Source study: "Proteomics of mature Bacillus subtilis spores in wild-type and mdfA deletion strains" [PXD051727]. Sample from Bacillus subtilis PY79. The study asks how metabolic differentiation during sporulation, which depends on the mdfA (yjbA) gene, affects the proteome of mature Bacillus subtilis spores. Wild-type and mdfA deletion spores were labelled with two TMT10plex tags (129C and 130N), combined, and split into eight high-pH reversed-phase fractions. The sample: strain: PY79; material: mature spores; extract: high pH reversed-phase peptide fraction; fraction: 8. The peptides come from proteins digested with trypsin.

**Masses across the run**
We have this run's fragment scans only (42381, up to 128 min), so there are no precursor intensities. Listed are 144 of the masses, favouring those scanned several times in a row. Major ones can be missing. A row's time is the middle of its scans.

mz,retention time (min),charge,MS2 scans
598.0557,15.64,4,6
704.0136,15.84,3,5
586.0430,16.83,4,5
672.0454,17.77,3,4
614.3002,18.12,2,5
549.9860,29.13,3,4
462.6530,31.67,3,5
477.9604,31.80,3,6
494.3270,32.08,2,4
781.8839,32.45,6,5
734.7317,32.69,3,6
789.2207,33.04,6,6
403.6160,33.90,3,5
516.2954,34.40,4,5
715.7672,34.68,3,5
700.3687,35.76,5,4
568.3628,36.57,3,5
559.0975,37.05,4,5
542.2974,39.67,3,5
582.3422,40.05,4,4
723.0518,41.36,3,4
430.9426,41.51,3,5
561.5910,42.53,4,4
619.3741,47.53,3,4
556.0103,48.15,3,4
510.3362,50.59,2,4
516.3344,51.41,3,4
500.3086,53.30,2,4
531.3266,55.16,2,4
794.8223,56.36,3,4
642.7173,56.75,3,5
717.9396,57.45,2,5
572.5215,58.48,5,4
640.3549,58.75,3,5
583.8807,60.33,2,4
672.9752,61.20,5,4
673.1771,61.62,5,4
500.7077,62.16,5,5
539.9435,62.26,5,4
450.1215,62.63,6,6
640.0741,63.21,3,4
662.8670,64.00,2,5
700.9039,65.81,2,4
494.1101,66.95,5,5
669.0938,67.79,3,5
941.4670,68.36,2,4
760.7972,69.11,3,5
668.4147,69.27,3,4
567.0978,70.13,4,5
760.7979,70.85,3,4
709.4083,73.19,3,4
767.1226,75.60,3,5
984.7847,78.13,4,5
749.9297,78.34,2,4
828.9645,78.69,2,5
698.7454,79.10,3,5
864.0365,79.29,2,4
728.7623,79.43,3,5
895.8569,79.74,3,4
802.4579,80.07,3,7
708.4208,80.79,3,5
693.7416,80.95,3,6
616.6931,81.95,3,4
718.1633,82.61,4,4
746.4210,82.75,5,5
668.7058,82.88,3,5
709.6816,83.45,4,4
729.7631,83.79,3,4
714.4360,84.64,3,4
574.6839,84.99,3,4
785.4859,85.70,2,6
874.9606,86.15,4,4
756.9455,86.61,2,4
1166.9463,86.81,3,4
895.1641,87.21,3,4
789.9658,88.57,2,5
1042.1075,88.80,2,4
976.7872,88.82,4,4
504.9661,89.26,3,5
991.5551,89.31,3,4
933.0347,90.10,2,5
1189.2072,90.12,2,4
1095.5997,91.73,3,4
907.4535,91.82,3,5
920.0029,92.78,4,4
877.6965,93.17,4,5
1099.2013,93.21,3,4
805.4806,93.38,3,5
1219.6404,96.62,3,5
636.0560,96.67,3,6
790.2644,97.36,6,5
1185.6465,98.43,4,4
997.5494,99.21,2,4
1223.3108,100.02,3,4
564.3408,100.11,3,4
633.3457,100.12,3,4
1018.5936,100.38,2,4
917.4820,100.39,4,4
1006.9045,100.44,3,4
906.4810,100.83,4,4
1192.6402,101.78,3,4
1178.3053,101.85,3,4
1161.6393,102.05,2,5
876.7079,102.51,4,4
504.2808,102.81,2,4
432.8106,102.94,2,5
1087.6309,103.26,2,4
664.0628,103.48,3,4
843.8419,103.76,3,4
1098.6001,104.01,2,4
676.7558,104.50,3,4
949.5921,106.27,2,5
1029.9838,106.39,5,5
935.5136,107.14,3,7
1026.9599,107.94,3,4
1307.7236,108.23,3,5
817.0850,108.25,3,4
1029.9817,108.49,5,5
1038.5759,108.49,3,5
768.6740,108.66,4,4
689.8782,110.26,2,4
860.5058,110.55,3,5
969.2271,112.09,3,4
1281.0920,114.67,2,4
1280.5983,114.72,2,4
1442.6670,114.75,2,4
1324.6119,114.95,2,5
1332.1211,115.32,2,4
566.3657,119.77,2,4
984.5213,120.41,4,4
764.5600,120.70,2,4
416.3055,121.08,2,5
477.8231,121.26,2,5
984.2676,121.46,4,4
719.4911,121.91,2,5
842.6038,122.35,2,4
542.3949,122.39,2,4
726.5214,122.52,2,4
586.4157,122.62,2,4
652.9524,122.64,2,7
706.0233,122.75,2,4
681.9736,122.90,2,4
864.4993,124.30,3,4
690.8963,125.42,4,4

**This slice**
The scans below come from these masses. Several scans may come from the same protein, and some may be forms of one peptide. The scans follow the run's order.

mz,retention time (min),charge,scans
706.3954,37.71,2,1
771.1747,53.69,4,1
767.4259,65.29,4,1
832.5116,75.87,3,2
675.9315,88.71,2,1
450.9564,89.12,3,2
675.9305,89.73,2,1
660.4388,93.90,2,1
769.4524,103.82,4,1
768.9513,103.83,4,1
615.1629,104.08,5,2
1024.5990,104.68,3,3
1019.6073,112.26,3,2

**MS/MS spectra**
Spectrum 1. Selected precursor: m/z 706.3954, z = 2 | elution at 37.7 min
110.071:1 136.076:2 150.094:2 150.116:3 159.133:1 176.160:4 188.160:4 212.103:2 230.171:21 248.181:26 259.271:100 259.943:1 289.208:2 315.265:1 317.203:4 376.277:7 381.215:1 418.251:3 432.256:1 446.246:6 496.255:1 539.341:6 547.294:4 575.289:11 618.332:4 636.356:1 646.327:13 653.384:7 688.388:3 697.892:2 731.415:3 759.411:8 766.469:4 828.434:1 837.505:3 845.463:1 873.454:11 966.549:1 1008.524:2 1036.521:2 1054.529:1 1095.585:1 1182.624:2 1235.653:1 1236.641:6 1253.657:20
Best hit: (+229.16)-SEEALNYK(+229.16) 99%
Ion assignments:
136.076  imm Y
230.171  cleaved tag
289.208  a1
317.203  b1
376.277  y1
418.251  a2
446.246  b2
539.341  y2
547.294  a3
575.289  b3
618.332  a4
636.356  y3-NH3
646.327  b4
653.384  y3
731.415  a5
759.411  b5
766.469  y4
837.505  y5
845.463  a6
873.454  b6
966.549  y6
1008.524  a7
1036.521  b7
1095.585  y7

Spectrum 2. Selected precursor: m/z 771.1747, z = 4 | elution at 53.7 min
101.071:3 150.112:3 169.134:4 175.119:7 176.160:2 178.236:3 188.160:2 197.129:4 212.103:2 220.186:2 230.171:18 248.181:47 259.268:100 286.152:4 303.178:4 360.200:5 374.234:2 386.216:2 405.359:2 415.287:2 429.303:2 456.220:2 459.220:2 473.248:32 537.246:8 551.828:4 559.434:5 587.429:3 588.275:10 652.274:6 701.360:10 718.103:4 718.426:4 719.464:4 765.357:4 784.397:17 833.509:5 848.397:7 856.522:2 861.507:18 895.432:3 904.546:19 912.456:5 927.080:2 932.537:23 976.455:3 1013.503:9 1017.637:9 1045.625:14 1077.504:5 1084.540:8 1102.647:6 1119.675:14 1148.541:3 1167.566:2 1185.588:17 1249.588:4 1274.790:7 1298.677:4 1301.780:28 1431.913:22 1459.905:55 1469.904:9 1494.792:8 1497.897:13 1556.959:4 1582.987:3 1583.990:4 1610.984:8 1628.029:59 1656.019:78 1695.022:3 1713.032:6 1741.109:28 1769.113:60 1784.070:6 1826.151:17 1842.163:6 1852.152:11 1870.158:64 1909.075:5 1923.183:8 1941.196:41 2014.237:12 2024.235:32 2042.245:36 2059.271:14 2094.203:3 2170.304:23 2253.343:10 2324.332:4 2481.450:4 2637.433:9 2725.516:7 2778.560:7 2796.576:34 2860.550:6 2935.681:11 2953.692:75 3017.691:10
Best hit: (+229.16)-K(+229.16)C(+57.02)NALGK(+229.16)PVITATQM(+15.99)LDSM(+15.99)QR 99%
Ion assignments:
101.071  imm Q
175.119  y1
230.171  cleaved tag
286.152  y2-NH3
303.178  y2
374.234  b2 2+
386.216  y3-CH4SO
473.248  y4-CH4SO
537.246  y4
551.828  b6 2+
559.434  a1
587.429  b1
588.275  y5-CH4SO
652.274  y5
701.360  y6-CH4SO
719.464  a2
765.357  y6
833.509  a3
848.397  y7-CH4SO
861.507  b3
904.546  a4
932.537  b4
976.455  y8-CH4SO
1017.637  a5
1045.625  b5
1077.504  y9-CH4SO
1102.647  b6
1148.541  y10-CH4SO
1249.588  y11-CH4SO
1431.913  a7
1459.905  b7
1556.959  b8
1628.029  a9
1656.019  b9
1741.109  a10
1769.113  b10
1842.163  a11
1852.152  b11-H2O
1870.158  b11
1923.183  b12-H2O
1941.196  b12
2024.235  b13-H2O
2042.245  b13
2170.304  b14
2253.343  b15-CH4SO
2481.450  b17-CH4SO

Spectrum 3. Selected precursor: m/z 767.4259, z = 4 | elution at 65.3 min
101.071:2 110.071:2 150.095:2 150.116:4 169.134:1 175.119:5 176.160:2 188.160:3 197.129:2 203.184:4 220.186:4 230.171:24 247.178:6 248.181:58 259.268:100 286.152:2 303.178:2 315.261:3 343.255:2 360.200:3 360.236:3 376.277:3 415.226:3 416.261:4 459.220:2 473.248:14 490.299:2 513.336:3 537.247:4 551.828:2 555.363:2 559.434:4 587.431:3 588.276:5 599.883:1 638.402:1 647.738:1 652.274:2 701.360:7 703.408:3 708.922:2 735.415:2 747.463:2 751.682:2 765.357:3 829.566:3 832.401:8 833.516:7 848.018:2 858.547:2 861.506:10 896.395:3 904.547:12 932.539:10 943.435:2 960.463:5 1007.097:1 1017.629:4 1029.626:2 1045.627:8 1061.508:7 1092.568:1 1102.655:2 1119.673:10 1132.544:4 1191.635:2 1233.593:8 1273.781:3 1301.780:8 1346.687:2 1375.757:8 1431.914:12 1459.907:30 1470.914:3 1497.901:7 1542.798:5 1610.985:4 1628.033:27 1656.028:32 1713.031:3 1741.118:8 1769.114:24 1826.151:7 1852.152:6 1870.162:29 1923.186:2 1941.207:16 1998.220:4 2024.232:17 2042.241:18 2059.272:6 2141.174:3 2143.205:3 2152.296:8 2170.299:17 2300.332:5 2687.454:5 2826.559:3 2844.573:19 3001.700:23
Best hit: (+229.16)-K(+229.16)C(+57.02)NALGK(+229.16)PVITATQMLDSM(+15.99)QR with an M+1 precursor 95%
Ion assignments:
101.071  imm Q
175.119  y1
230.171  cleaved tag
286.152  y2-NH3
303.178  y2
473.248  y4-CH4SO
537.247  y4
551.828  b6 2+
559.434  a1
587.431  b1
588.276  y5-CH4SO
647.738  b12 3+
652.274  y5
701.360  y6-CH4SO
747.463  b2
765.357  y6
832.401  y7-CH4SO
833.516  a3
861.506  b3
896.395  y7
904.547  a4
932.539  b4
960.463  y8-CH4SO
1017.629  a5
1045.627  b5
1061.508  y9-CH4SO
1102.655  b6
1132.544  y10-CH4SO
1233.593  y11-CH4SO
1431.914  a7
1459.907  b7
1542.798  y14-CH4SO
1628.033  a9
1656.028  b9
1741.118  a10
1769.114  b10
1852.152  b11-H2O
1870.162  b11
1923.186  b12-H2O
1941.207  b12
2024.232  b13-H2O
2042.241  b13
2152.296  b14-H2O
2170.299  b14

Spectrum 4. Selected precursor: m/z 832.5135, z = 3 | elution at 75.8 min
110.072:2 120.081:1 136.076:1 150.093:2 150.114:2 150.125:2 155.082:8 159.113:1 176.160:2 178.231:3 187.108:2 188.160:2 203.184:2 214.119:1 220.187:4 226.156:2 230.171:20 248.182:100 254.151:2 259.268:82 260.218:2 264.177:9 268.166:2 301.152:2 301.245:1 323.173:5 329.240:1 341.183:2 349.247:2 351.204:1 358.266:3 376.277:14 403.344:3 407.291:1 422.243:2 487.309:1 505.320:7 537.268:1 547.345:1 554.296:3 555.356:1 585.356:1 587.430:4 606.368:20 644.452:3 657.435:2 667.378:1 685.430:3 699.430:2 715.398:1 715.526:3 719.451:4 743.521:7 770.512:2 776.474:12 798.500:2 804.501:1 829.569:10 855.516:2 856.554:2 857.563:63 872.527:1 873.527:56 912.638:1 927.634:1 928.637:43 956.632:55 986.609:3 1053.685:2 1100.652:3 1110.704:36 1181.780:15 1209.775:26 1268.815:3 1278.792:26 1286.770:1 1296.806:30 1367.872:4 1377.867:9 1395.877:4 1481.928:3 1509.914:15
Best hit: (+229.16)-K(+229.16)GVNVPGVSVNLPGITEK(+229.16) 99%
Ion assignments:
155.082  int(PG)
159.113  int(VS-CO)
187.108  int(VS)
214.119  int(VN)
230.171  cleaved tag
254.151  int(VPG)
268.166  int(LPG)
301.152  int(SVN)
341.183  int(PGVS)
358.266  y1-H2O
376.277  y1
487.309  y2-H2O
505.320  y2
547.345  b7-NH3 2+
554.296  int(PGVSVN)
587.430  b1
606.368  y3
644.452  b2
715.526  a3
719.451  y4
743.521  b3
776.474  y5
829.569  a4
855.516  y6-H2O
857.563  b4
873.527  y6
928.637  a5
956.632  b5
986.609  y7
1053.685  b6
1100.652  y8
1110.704  b7
1181.780  a8
1209.775  b8
1268.815  a9
1278.792  b9-H2O
1296.806  b9
1377.867  b10-H2O
1395.877  b10
1481.928  a11
1509.914  b11

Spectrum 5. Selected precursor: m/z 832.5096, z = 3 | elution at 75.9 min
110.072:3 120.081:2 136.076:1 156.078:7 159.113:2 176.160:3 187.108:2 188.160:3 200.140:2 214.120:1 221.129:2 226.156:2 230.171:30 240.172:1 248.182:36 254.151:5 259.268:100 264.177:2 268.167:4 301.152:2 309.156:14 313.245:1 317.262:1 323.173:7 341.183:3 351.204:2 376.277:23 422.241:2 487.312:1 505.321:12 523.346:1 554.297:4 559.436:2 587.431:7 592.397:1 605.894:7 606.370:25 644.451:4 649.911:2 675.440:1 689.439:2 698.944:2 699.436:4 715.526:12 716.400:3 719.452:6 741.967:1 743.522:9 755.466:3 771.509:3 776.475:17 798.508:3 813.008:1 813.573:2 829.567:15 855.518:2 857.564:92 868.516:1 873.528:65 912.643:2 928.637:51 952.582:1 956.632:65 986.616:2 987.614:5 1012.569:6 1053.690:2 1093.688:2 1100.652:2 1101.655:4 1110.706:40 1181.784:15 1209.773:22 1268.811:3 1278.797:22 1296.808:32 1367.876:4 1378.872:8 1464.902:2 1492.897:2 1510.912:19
Same precursor as scan 4 and at about the same time. Recurring here: scan 4's y1, y2, y3, y4, y5, y6, y7 and y8.
Best hit: (+229.16)-K(+229.16)GVNVPGVSVNLPGITEK(+229.16) 99%
Ion assignments:
159.113  int(VS-CO)
187.108  int(VS)
214.120  int(VN)
230.171  cleaved tag
254.151  int(VPG)
268.167  int(LPG)
301.152  int(SVN)
341.183  int(PGVS)
376.277  y1
487.312  y2-H2O
505.321  y2
554.297  int(PGVSVN)
559.436  a1
587.431  b1
606.370  y3
644.451  b2
689.439  b10-H2O 2+
715.526  a3
719.452  y4
743.522  b3
755.466  b11 2+
776.475  y5
829.567  a4
855.518  y6-H2O
857.564  b4
873.528  y6
928.637  a5
956.632  b5
986.616  y7
1053.690  b6
1093.688  b7-NH3
1100.652  y8
1110.706  b7
1181.784  a8
1209.773  b8
1268.811  a9
1278.797  b9-H2O
1296.808  b9
1492.897  b11-NH3

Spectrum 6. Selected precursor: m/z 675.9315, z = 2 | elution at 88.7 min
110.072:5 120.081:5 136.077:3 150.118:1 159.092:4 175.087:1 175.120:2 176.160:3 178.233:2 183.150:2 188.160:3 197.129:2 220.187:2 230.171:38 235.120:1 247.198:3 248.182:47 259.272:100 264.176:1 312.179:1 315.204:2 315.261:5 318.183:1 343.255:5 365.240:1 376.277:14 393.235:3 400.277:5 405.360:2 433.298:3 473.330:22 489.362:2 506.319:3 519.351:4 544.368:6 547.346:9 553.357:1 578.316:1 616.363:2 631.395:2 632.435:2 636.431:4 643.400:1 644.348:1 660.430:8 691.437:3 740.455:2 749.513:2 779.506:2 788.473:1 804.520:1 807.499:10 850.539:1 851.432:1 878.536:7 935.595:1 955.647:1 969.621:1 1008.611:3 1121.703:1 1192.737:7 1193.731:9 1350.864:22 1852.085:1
Best hit: (+229.16)-IGFLFAPK(+229.16) 99%
Ion assignments:
120.081  imm F
230.171  cleaved tag
315.261  a1
318.183  int(GFL)
343.255  b1
376.277  y1
400.277  b2
473.330  y2
519.351  a3
544.368  y3
547.346  b3
632.435  a4
660.430  b4
691.437  y4
779.506  a5
804.520  y5
807.499  b5
850.539  a6
878.536  b6
1008.611  y7
1350.864  parent

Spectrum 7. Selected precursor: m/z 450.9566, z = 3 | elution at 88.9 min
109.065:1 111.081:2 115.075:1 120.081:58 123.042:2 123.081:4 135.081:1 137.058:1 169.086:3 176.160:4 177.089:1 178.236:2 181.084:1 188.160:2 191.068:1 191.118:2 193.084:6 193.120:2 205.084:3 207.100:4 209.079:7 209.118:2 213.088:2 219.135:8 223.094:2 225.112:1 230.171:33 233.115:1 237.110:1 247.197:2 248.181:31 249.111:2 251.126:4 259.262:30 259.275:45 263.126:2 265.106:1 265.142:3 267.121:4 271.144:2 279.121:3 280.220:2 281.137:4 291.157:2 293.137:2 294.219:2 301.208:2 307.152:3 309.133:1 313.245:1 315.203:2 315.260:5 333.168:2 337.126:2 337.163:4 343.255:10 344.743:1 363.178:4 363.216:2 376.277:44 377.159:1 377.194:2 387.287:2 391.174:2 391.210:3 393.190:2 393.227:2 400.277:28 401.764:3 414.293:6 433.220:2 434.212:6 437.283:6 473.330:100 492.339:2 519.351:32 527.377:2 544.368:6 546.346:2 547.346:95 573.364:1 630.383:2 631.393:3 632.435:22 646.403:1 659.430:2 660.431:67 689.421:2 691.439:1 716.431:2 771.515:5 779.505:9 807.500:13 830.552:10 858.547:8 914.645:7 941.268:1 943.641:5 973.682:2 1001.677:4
The same neutral mass as scan 6, at another charge and at about the same time. The peaks in common include scan 6's b2, b3, b4, b5, y1, y2, y3 and y4.
Best hit: (+229.16)-IGFLFAPK(+229.16) 99%
Ion assignments:
120.081  imm F
230.171  cleaved tag
315.260  a1
343.255  b1
376.277  y1
400.277  b2
473.330  y2
519.351  a3
544.368  y3
547.346  b3
632.435  a4
660.431  b4
691.439  y4
779.505  a5
807.500  b5

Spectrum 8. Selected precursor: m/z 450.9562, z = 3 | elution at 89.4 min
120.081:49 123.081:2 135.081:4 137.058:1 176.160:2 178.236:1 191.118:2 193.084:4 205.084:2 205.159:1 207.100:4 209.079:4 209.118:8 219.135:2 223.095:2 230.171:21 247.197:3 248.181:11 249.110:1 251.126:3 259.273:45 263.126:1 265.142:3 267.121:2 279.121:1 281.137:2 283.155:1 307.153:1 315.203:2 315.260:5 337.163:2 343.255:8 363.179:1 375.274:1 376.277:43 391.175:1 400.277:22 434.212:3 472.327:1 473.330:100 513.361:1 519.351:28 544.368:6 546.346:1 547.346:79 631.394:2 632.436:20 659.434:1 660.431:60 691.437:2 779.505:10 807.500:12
Same precursor as scan 7. Shared peaks include scan 7's b2, b3, b4, b5, y1, y2, y3 and y4.
Best hit: (+229.16)-IGFLFAPK(+229.16) 99%
Ion assignments:
120.081  imm F
230.171  cleaved tag
315.260  a1
343.255  b1
376.277  y1
400.277  b2
473.330  y2
519.351  a3
544.368  y3
547.346  b3
632.436  a4
660.431  b4
691.437  y4
779.505  a5
807.500  b5

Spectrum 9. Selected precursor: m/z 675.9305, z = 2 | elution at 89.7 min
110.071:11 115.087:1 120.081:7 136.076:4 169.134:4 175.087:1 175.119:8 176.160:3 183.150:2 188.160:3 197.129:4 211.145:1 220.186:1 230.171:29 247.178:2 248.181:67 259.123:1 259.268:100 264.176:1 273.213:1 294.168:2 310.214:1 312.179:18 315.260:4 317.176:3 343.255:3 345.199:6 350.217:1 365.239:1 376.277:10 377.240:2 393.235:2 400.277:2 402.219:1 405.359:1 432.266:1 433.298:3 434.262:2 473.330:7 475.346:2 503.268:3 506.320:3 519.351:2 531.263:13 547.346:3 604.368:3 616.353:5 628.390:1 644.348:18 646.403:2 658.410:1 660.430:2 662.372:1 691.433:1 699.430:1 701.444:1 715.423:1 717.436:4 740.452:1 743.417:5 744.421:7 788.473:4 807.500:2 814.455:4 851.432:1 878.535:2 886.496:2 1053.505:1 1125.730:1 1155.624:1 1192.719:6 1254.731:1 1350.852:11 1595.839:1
Same neutral mass as scan 8, in a different charge state and at about the same time. Shared peaks include that scan's b1, b2, b3, b4, b5, y1, y2 and y4.
Best hit: (+229.16)-IGFLFAPK(+229.16) 90%
Ion assignments:
120.081  imm F
230.171  cleaved tag
315.260  a1
343.255  b1
376.277  y1
400.277  b2
473.330  y2
519.351  a3
547.346  b3
660.430  b4
691.433  y4
807.500  b5
878.535  b6
1350.852  parent

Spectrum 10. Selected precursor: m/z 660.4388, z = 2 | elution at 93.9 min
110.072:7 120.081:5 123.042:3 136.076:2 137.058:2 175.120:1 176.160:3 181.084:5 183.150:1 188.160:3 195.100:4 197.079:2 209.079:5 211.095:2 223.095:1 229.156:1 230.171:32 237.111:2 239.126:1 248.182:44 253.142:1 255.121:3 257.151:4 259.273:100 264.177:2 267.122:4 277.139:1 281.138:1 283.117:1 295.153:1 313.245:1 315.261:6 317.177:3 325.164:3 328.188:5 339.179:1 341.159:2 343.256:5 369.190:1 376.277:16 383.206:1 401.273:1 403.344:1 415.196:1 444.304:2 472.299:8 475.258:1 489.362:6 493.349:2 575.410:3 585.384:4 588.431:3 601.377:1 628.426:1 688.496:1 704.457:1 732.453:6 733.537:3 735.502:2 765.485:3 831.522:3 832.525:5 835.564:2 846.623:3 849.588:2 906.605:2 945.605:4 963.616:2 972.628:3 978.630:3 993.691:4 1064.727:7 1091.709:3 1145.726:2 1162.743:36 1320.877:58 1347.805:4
Best hit: (+229.16)-LELFVLK(+229.16) 85%; else something unlisted 15%
Ion assignments:
120.081  imm F
230.171  cleaved tag
315.261  a1
343.256  b1
376.277  y1
444.304  a2
472.299  b2
489.362  y2
585.384  b3
588.431  y3
704.457  a4
732.453  b4
735.502  y4
831.522  b5

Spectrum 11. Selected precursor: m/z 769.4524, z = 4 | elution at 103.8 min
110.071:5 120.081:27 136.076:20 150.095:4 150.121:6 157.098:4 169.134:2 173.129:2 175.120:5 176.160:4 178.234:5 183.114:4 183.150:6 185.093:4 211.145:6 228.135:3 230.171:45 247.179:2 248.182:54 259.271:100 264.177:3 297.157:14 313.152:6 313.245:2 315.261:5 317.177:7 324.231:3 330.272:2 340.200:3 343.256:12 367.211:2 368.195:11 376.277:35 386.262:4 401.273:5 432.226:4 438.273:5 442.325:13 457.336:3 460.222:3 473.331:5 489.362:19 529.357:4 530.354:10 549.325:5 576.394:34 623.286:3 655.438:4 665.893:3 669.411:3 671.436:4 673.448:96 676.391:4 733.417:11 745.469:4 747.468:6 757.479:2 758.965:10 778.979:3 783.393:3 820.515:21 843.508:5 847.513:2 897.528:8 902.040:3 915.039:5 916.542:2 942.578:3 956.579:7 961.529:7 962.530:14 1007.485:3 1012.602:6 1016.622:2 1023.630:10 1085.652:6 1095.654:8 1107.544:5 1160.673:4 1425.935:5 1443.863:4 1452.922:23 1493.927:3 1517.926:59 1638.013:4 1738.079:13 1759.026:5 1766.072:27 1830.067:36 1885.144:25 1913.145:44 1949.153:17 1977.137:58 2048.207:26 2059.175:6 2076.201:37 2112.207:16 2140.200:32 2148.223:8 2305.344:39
Best hit: (+229.16)-LVSM(+15.99)GLDVVK(+229.16)PSGAFYIFPSIK(+229.16) with an M+3 precursor 99%
Ion assignments:
120.081  imm F
136.076  imm Y
230.171  cleaved tag
313.152  int(PSGA)
315.261  a1
343.256  b1
376.277  y1
442.325  b2
460.222  int(PSGAF)
489.362  y2
529.357  b3
576.394  y3
623.286  int(PSGAFY)
655.438  y4-H2O
669.411  b5-CH4SO
671.436  int(DVVK(+229.16))
673.448  y4
676.391  b4
733.417  b5
758.965  b10 2+
820.515  y5
897.528  b7-CH4SO
915.039  b14 2+
961.529  b7
962.530  b7 isotope
1452.922  b10-CH4SO
1913.145  y13

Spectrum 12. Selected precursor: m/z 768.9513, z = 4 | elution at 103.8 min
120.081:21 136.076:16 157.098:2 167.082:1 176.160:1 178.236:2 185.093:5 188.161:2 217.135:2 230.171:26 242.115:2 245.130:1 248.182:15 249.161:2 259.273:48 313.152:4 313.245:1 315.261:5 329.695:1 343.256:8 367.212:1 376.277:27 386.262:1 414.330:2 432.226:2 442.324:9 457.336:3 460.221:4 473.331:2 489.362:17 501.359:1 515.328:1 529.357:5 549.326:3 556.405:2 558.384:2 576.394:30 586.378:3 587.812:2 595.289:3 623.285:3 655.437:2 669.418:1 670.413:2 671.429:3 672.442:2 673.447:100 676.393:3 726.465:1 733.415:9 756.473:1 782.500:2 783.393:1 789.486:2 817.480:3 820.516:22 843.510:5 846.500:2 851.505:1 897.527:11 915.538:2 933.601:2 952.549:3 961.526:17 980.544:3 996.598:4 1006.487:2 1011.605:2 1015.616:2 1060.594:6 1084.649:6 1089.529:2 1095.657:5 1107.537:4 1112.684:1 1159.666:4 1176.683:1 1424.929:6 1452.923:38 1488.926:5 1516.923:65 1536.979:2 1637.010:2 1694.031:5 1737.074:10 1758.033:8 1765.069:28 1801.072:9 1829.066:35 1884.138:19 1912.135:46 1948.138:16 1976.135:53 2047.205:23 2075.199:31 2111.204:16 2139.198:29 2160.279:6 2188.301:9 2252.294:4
Best hit: (+229.16)-LVSM(+15.99)GLDVVK(+229.16)PSGAFYIFPSIK(+229.16) with an M+1 precursor 99%
Ion assignments:
120.081  imm F
136.076  imm Y
157.098  int(PS-CO)
167.082  int(PS-H2O)
185.093  int(PS)
217.135  int(FP-CO)
230.171  cleaved tag
242.115  int(PSG)
245.130  int(FP)
313.152  int(PSGA)
315.261  a1
343.256  b1
376.277  y1
414.330  a2
442.324  b2
457.336  int(VK(+229.16))
460.221  int(PSGAF)
489.362  y2
501.359  a3
529.357  b3
556.405  int(VVK(+229.16))
558.384  y3-H2O
576.394  y3
623.285  int(PSGAFY)
655.437  y4-H2O
669.418  b5-CH4SO
671.429  int(DVVK(+229.16))
673.447  y4
676.393  b4
733.415  b5
782.500  b6-CH4SO
820.516  y5
846.500  b6
897.527  b7-CH4SO
933.601  y6
961.526  b7
996.598  b8-CH4SO
1060.594  b8
1159.666  b9
1452.923  b10-CH4SO
1488.926  a10
1516.923  b10
1637.010  b12-CH4SO
1694.031  b13-CH4SO
1758.033  b13
1765.069  b14-CH4SO
1801.072  a14
1829.066  b14
1912.135  b15-CH4SO
1948.138  a15
1976.135  b15
2075.199  b16-CH4SO
2111.204  a16
2139.198  b16
2188.301  b17-CH4SO
2252.294  b17

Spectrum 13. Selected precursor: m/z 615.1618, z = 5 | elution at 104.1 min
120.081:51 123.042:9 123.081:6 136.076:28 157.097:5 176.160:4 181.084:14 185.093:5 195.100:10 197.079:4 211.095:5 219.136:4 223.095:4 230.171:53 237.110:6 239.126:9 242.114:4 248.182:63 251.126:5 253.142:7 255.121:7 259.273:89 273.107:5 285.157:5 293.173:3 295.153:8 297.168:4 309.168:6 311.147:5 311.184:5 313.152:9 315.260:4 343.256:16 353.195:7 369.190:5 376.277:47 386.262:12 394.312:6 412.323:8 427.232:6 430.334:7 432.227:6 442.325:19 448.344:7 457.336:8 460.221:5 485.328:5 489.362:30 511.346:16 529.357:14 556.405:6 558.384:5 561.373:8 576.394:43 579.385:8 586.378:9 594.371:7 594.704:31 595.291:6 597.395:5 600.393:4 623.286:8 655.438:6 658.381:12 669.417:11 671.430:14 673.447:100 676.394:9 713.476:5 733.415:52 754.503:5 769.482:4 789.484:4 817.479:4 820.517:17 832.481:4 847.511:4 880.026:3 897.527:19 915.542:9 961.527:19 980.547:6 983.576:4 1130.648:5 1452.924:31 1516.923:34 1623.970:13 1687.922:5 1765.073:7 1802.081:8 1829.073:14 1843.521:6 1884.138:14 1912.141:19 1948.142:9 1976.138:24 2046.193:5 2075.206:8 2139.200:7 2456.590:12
Best hit: (+229.16)-LVSM(+15.99)GLDVVK(+229.16)PSGAFYIFPSIK(+229.16) 99%
Ion assignments:
120.081  imm F
136.076  imm Y
157.097  int(PS-CO)
185.093  int(PS)
230.171  cleaved tag
242.114  int(PSG)
313.152  int(PSGA)
315.260  a1
343.256  b1
376.277  y1
442.325  b2
457.336  int(VK(+229.16))
460.221  int(PSGAF)
489.362  y2
511.346  b3-H2O
529.357  b3
556.405  int(VVK(+229.16))
558.384  y3-H2O
576.394  y3
623.286  int(PSGAFY)
655.438  y4-H2O
658.381  b4-H2O
669.417  b5-CH4SO
671.430  int(DVVK(+229.16))
673.447  y4
676.394  b4
733.415  b5
820.517  y5
897.527  b7-CH4SO
961.527  b7
1452.924  b10-CH4SO
1516.923  b10
1765.073  b14-CH4SO
1829.073  b14
1912.141  b15-CH4SO
1948.142  a15
1976.138  b15
2075.206  b16-CH4SO
2139.200  b16

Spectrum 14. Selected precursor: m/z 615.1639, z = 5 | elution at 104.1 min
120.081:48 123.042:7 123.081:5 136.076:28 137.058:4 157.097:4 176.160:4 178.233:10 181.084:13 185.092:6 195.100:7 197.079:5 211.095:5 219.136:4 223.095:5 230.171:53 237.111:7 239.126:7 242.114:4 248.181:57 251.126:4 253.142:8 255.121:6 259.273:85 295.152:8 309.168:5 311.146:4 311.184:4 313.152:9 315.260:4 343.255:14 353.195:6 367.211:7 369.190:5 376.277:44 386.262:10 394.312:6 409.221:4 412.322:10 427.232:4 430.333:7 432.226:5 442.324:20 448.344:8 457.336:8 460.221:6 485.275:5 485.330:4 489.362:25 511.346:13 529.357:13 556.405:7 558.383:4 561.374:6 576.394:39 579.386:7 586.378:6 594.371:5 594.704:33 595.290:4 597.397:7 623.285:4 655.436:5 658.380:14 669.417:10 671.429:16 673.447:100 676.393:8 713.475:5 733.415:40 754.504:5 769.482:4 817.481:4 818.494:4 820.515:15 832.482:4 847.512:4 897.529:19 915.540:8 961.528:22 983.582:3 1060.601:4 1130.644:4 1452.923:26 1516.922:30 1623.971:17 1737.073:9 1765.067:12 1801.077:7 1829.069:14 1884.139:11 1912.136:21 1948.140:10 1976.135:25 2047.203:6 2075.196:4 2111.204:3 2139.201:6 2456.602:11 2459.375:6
The same precursor as scan 13 and at about the same time. The peaks in common include that scan's b14, b15, b16, y1, y2, y3, y4 and y5.
Best hit: (+229.16)-LVSM(+15.99)GLDVVK(+229.16)PSGAFYIFPSIK(+229.16) 99%
Ion assignments:
120.081  imm F
136.076  imm Y
157.097  int(PS-CO)
185.092  int(PS)
230.171  cleaved tag
242.114  int(PSG)
313.152  int(PSGA)
315.260  a1
343.255  b1
376.277  y1
442.324  b2
457.336  int(VK(+229.16))
460.221  int(PSGAF)
489.362  y2
511.346  b3-H2O
529.357  b3
556.405  int(VVK(+229.16))
558.383  y3-H2O
576.394  y3
623.285  int(PSGAFY)
655.436  y4-H2O
658.380  b4-H2O
669.417  b5-CH4SO
671.429  int(DVVK(+229.16))
673.447  y4
676.393  b4
733.415  b5
820.515  y5
897.529  b7-CH4SO
961.528  b7
1060.601  b8
1452.923  b10-CH4SO
1516.922  b10
1765.067  b14-CH4SO
1801.077  a14
1829.069  b14
1912.136  b15-CH4SO
1948.140  a15
1976.135  b15
2075.196  b16-CH4SO
2111.204  a16
2139.201  b16

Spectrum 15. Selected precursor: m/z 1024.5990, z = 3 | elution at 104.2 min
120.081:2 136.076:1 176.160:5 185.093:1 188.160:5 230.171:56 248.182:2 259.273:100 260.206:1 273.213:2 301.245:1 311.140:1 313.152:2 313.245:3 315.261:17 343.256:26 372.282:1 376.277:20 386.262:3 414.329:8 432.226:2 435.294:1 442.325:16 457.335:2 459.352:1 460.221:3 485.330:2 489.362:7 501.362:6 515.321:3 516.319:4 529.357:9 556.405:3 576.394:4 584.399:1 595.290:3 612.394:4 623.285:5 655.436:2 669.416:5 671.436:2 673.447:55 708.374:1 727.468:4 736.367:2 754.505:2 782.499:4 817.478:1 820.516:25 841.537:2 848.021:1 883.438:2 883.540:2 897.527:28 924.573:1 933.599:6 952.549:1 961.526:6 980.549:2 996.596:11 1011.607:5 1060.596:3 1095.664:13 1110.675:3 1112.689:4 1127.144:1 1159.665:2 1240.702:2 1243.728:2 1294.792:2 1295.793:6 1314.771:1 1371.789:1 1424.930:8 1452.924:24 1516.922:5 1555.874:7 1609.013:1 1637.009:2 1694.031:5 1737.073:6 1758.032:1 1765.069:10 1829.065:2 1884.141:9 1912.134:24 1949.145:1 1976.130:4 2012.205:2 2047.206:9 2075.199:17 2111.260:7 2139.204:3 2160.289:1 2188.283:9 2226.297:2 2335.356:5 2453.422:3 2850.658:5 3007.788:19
Same neutral mass as scan 13, in a different charge state and at about the same time. Shared peaks include that scan's b14, b15, b16, y1, y2, y3, y4 and y5.
Best hit: (+229.16)-LVSM(+15.99)GLDVVK(+229.16)PSGAFYIFPSIK(+229.16) 99%
Ion assignments:
120.081  imm F
136.076  imm Y
230.171  cleaved tag
313.152  int(PSGA)
315.261  a1
343.256  b1
376.277  y1
414.329  a2
442.325  b2
460.221  int(PSGAF)
489.362  y2
501.362  a3
529.357  b3
556.405  int(VVK(+229.16))
576.394  y3
612.394  b4-CH4SO
623.285  int(PSGAFY)
655.436  y4-H2O
669.416  b5-CH4SO
673.447  y4
782.499  b6-CH4SO
820.516  y5
897.527  b7-CH4SO
933.599  y6
961.526  b7
996.596  b8-CH4SO
1060.596  b8
1095.664  b9-CH4SO
1159.665  b9
1243.728  y8
1314.771  y9
1371.789  y10
1452.924  b10-CH4SO
1516.922  b10
1555.874  y12
1637.009  b12-CH4SO
1694.031  b13-CH4SO
1758.032  b13
1765.069  b14-CH4SO
1829.065  b14
1912.134  b15-CH4SO
1976.130  b15
2012.205  y14
2075.199  b16-CH4SO
2111.260  y15
2139.204  b16
2188.283  b17-CH4SO
2226.297  y16
2335.356  b18-CH4SO

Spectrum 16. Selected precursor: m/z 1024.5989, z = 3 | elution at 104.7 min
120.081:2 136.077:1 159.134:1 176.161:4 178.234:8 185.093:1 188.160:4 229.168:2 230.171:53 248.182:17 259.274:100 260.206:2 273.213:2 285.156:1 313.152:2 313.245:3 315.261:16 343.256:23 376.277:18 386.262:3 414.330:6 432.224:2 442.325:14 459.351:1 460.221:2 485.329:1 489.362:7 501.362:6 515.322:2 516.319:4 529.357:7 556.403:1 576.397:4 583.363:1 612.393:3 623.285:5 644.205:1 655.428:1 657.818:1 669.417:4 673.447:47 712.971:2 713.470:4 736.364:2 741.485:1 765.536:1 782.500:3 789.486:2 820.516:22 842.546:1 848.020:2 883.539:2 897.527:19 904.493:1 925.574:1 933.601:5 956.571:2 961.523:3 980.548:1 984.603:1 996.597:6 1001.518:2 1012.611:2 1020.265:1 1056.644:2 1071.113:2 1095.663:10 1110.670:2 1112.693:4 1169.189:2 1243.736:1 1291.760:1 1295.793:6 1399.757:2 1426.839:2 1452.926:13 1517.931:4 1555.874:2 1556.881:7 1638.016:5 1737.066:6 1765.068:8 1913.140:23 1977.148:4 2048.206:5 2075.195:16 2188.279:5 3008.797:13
Same precursor as scan 15. The peaks in common include scan 15's y1, y2, y3, y4, y5, y6, y8 and y12.
Best hit: (+229.16)-LVSM(+15.99)GLDVVK(+229.16)PSGAFYIFPSIK(+229.16) 99%
Ion assignments:
120.081  imm F
136.077  imm Y
230.171  cleaved tag
313.152  int(PSGA)
315.261  a1
343.256  b1
376.277  y1
414.330  a2
442.325  b2
460.221  int(PSGAF)
489.362  y2
501.362  a3
529.357  b3
556.403  int(VVK(+229.16))
576.397  y3
612.393  b4-CH4SO
623.285  int(PSGAFY)
669.417  b5-CH4SO
673.447  y4
782.500  b6-CH4SO
820.516  y5
897.527  b7-CH4SO
933.601  y6
961.523  b7
996.597  b8-CH4SO
1095.663  b9-CH4SO
1243.736  y8
1452.926  b10-CH4SO
1555.874  y12
1765.068  b14-CH4SO
1913.140  y13
2075.195  b16-CH4SO
2188.279  b17-CH4SO

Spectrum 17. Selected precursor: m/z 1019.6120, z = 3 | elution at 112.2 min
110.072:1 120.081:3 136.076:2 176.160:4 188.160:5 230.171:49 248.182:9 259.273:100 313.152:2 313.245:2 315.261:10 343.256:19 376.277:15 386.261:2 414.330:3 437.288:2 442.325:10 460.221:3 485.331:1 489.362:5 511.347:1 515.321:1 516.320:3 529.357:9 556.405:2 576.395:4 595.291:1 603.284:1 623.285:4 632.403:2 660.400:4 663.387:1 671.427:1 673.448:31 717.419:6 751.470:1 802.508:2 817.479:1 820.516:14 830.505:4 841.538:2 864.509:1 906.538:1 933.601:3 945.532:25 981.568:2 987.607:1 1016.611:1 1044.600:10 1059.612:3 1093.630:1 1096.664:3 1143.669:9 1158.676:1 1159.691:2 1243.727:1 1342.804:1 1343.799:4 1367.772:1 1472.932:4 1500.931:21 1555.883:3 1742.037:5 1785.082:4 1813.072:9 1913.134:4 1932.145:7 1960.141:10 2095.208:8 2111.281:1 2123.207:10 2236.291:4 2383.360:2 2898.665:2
Best hit: (+229.16)-LVSMGLDVVK(+229.16)PSGAFYIFPSIK(+229.16) with an M+1 precursor 90%
Ion assignments:
120.081  imm F
136.076  imm Y
230.171  cleaved tag
313.152  int(PSGA)
315.261  a1
343.256  b1
376.277  y1
414.330  a2
442.325  b2
460.221  int(PSGAF)
489.362  y2
511.347  b3-H2O
529.357  b3
556.405  int(VVK(+229.16))
576.395  y3
623.285  int(PSGAFY)
632.403  a4
660.400  b4
671.427  int(DVVK(+229.16))
673.448  y4
717.419  b5
802.508  y5-H2O
820.516  y5
830.505  b6
933.601  y6
945.532  b7
1016.611  a8
1044.600  b8
1096.664  y7
1143.669  b9
1243.727  y8
1472.932  a10
1500.931  b10
1555.883  y12
1742.037  b13
1785.082  a14
1813.072  b14
1913.134  y13
1932.145  a15
1960.141  b15
2095.208  a16
2111.281  y15
2123.207  b16
2236.291  b17
2383.360  b18

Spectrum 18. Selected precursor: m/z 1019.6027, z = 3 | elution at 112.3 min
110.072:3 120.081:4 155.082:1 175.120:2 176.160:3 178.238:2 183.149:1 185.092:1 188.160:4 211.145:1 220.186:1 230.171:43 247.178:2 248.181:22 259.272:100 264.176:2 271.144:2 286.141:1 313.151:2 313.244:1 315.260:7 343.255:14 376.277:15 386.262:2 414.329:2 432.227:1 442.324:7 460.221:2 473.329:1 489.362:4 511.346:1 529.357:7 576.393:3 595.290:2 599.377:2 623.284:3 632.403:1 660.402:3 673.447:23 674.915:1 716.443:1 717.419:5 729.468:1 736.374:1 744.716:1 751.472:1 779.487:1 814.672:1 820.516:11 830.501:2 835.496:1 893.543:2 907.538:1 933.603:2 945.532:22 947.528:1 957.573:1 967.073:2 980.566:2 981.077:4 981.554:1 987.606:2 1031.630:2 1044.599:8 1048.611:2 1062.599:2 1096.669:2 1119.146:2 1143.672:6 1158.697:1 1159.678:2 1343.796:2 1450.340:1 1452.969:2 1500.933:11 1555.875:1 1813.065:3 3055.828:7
Best hit: (+229.16)-LVSMGLDVVK(+229.16)PSGAFYIFPSIK(+229.16) with an M+1 precursor 99%
Ion assignments:
120.081  imm F
230.171  cleaved tag
286.141  int(GLD)
313.151  int(PSGA)
315.260  a1
343.255  b1
376.277  y1
414.329  a2
442.324  b2
460.221  int(PSGAF)
489.362  y2
511.346  b3-H2O
529.357  b3
576.393  y3
599.377  int(K(+229.16)PSG)
623.284  int(PSGAFY)
632.403  a4
660.402  b4
673.447  y4
717.419  b5
820.516  y5
830.501  b6
933.603  y6
945.532  b7
980.566  b15 2+
1044.599  b8
1096.669  y7
1143.672  b9
1500.933  b10
1555.875  y12
1813.065  b14

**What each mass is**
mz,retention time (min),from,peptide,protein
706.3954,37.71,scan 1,(+229.16)-SEEALNYK(+229.16),pyk
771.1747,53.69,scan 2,(+229.16)-K(+229.16)C(+57.02)NALGK(+229.16)PVITATQM(+15.99)LDSM(+15.99)QR,pyk
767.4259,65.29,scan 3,(+229.16)-K(+229.16)C(+57.02)NALGK(+229.16)PVITATQMLDSM(+15.99)QR with an M+1 precursor,pyk
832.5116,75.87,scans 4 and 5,(+229.16)-K(+229.16)GVNVPGVSVNLPGITEK(+229.16),pyk
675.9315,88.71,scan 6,(+229.16)-IGFLFAPK(+229.16),dapX
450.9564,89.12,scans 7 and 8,(+229.16)-IGFLFAPK(+229.16),dapX
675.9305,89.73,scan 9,(+229.16)-IGFLFAPK(+229.16),dapX
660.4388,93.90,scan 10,(+229.16)-LELFVLK(+229.16),dapX (or a close relative)
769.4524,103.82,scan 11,(+229.16)-LVSM(+15.99)GLDVVK(+229.16)PSGAFYIFPSIK(+229.16) with an M+3 precursor,dapX
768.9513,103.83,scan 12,(+229.16)-LVSM(+15.99)GLDVVK(+229.16)PSGAFYIFPSIK(+229.16) with an M+1 precursor,dapX
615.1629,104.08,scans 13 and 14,(+229.16)-LVSM(+15.99)GLDVVK(+229.16)PSGAFYIFPSIK(+229.16),dapX
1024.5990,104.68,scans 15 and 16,(+229.16)-LVSM(+15.99)GLDVVK(+229.16)PSGAFYIFPSIK(+229.16),dapX
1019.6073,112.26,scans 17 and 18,(+229.16)-LVSMGLDVVK(+229.16)PSGAFYIFPSIK(+229.16) with an M+1 precursor,dapX

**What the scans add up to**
- Scans 1, 2, 3, 4 and 5: 3 peptides of Pyruvate kinase (pyk, P80885). These scans cover residues 156-173, 266-286 and 335-342 of its 585 residues.
- Scans 6, 7, 8, 9, 10, 11, 12, 13, 14, 15, 16, 17 and 18: 3 peptides of Probable N-acetyl-LL-diaminopimelate aminotransferase (dapX, P16524). These scans cover residues 240-247, 301-322 and 375-381 of its 393 residues. 1 of the peptides could also come from a close relative.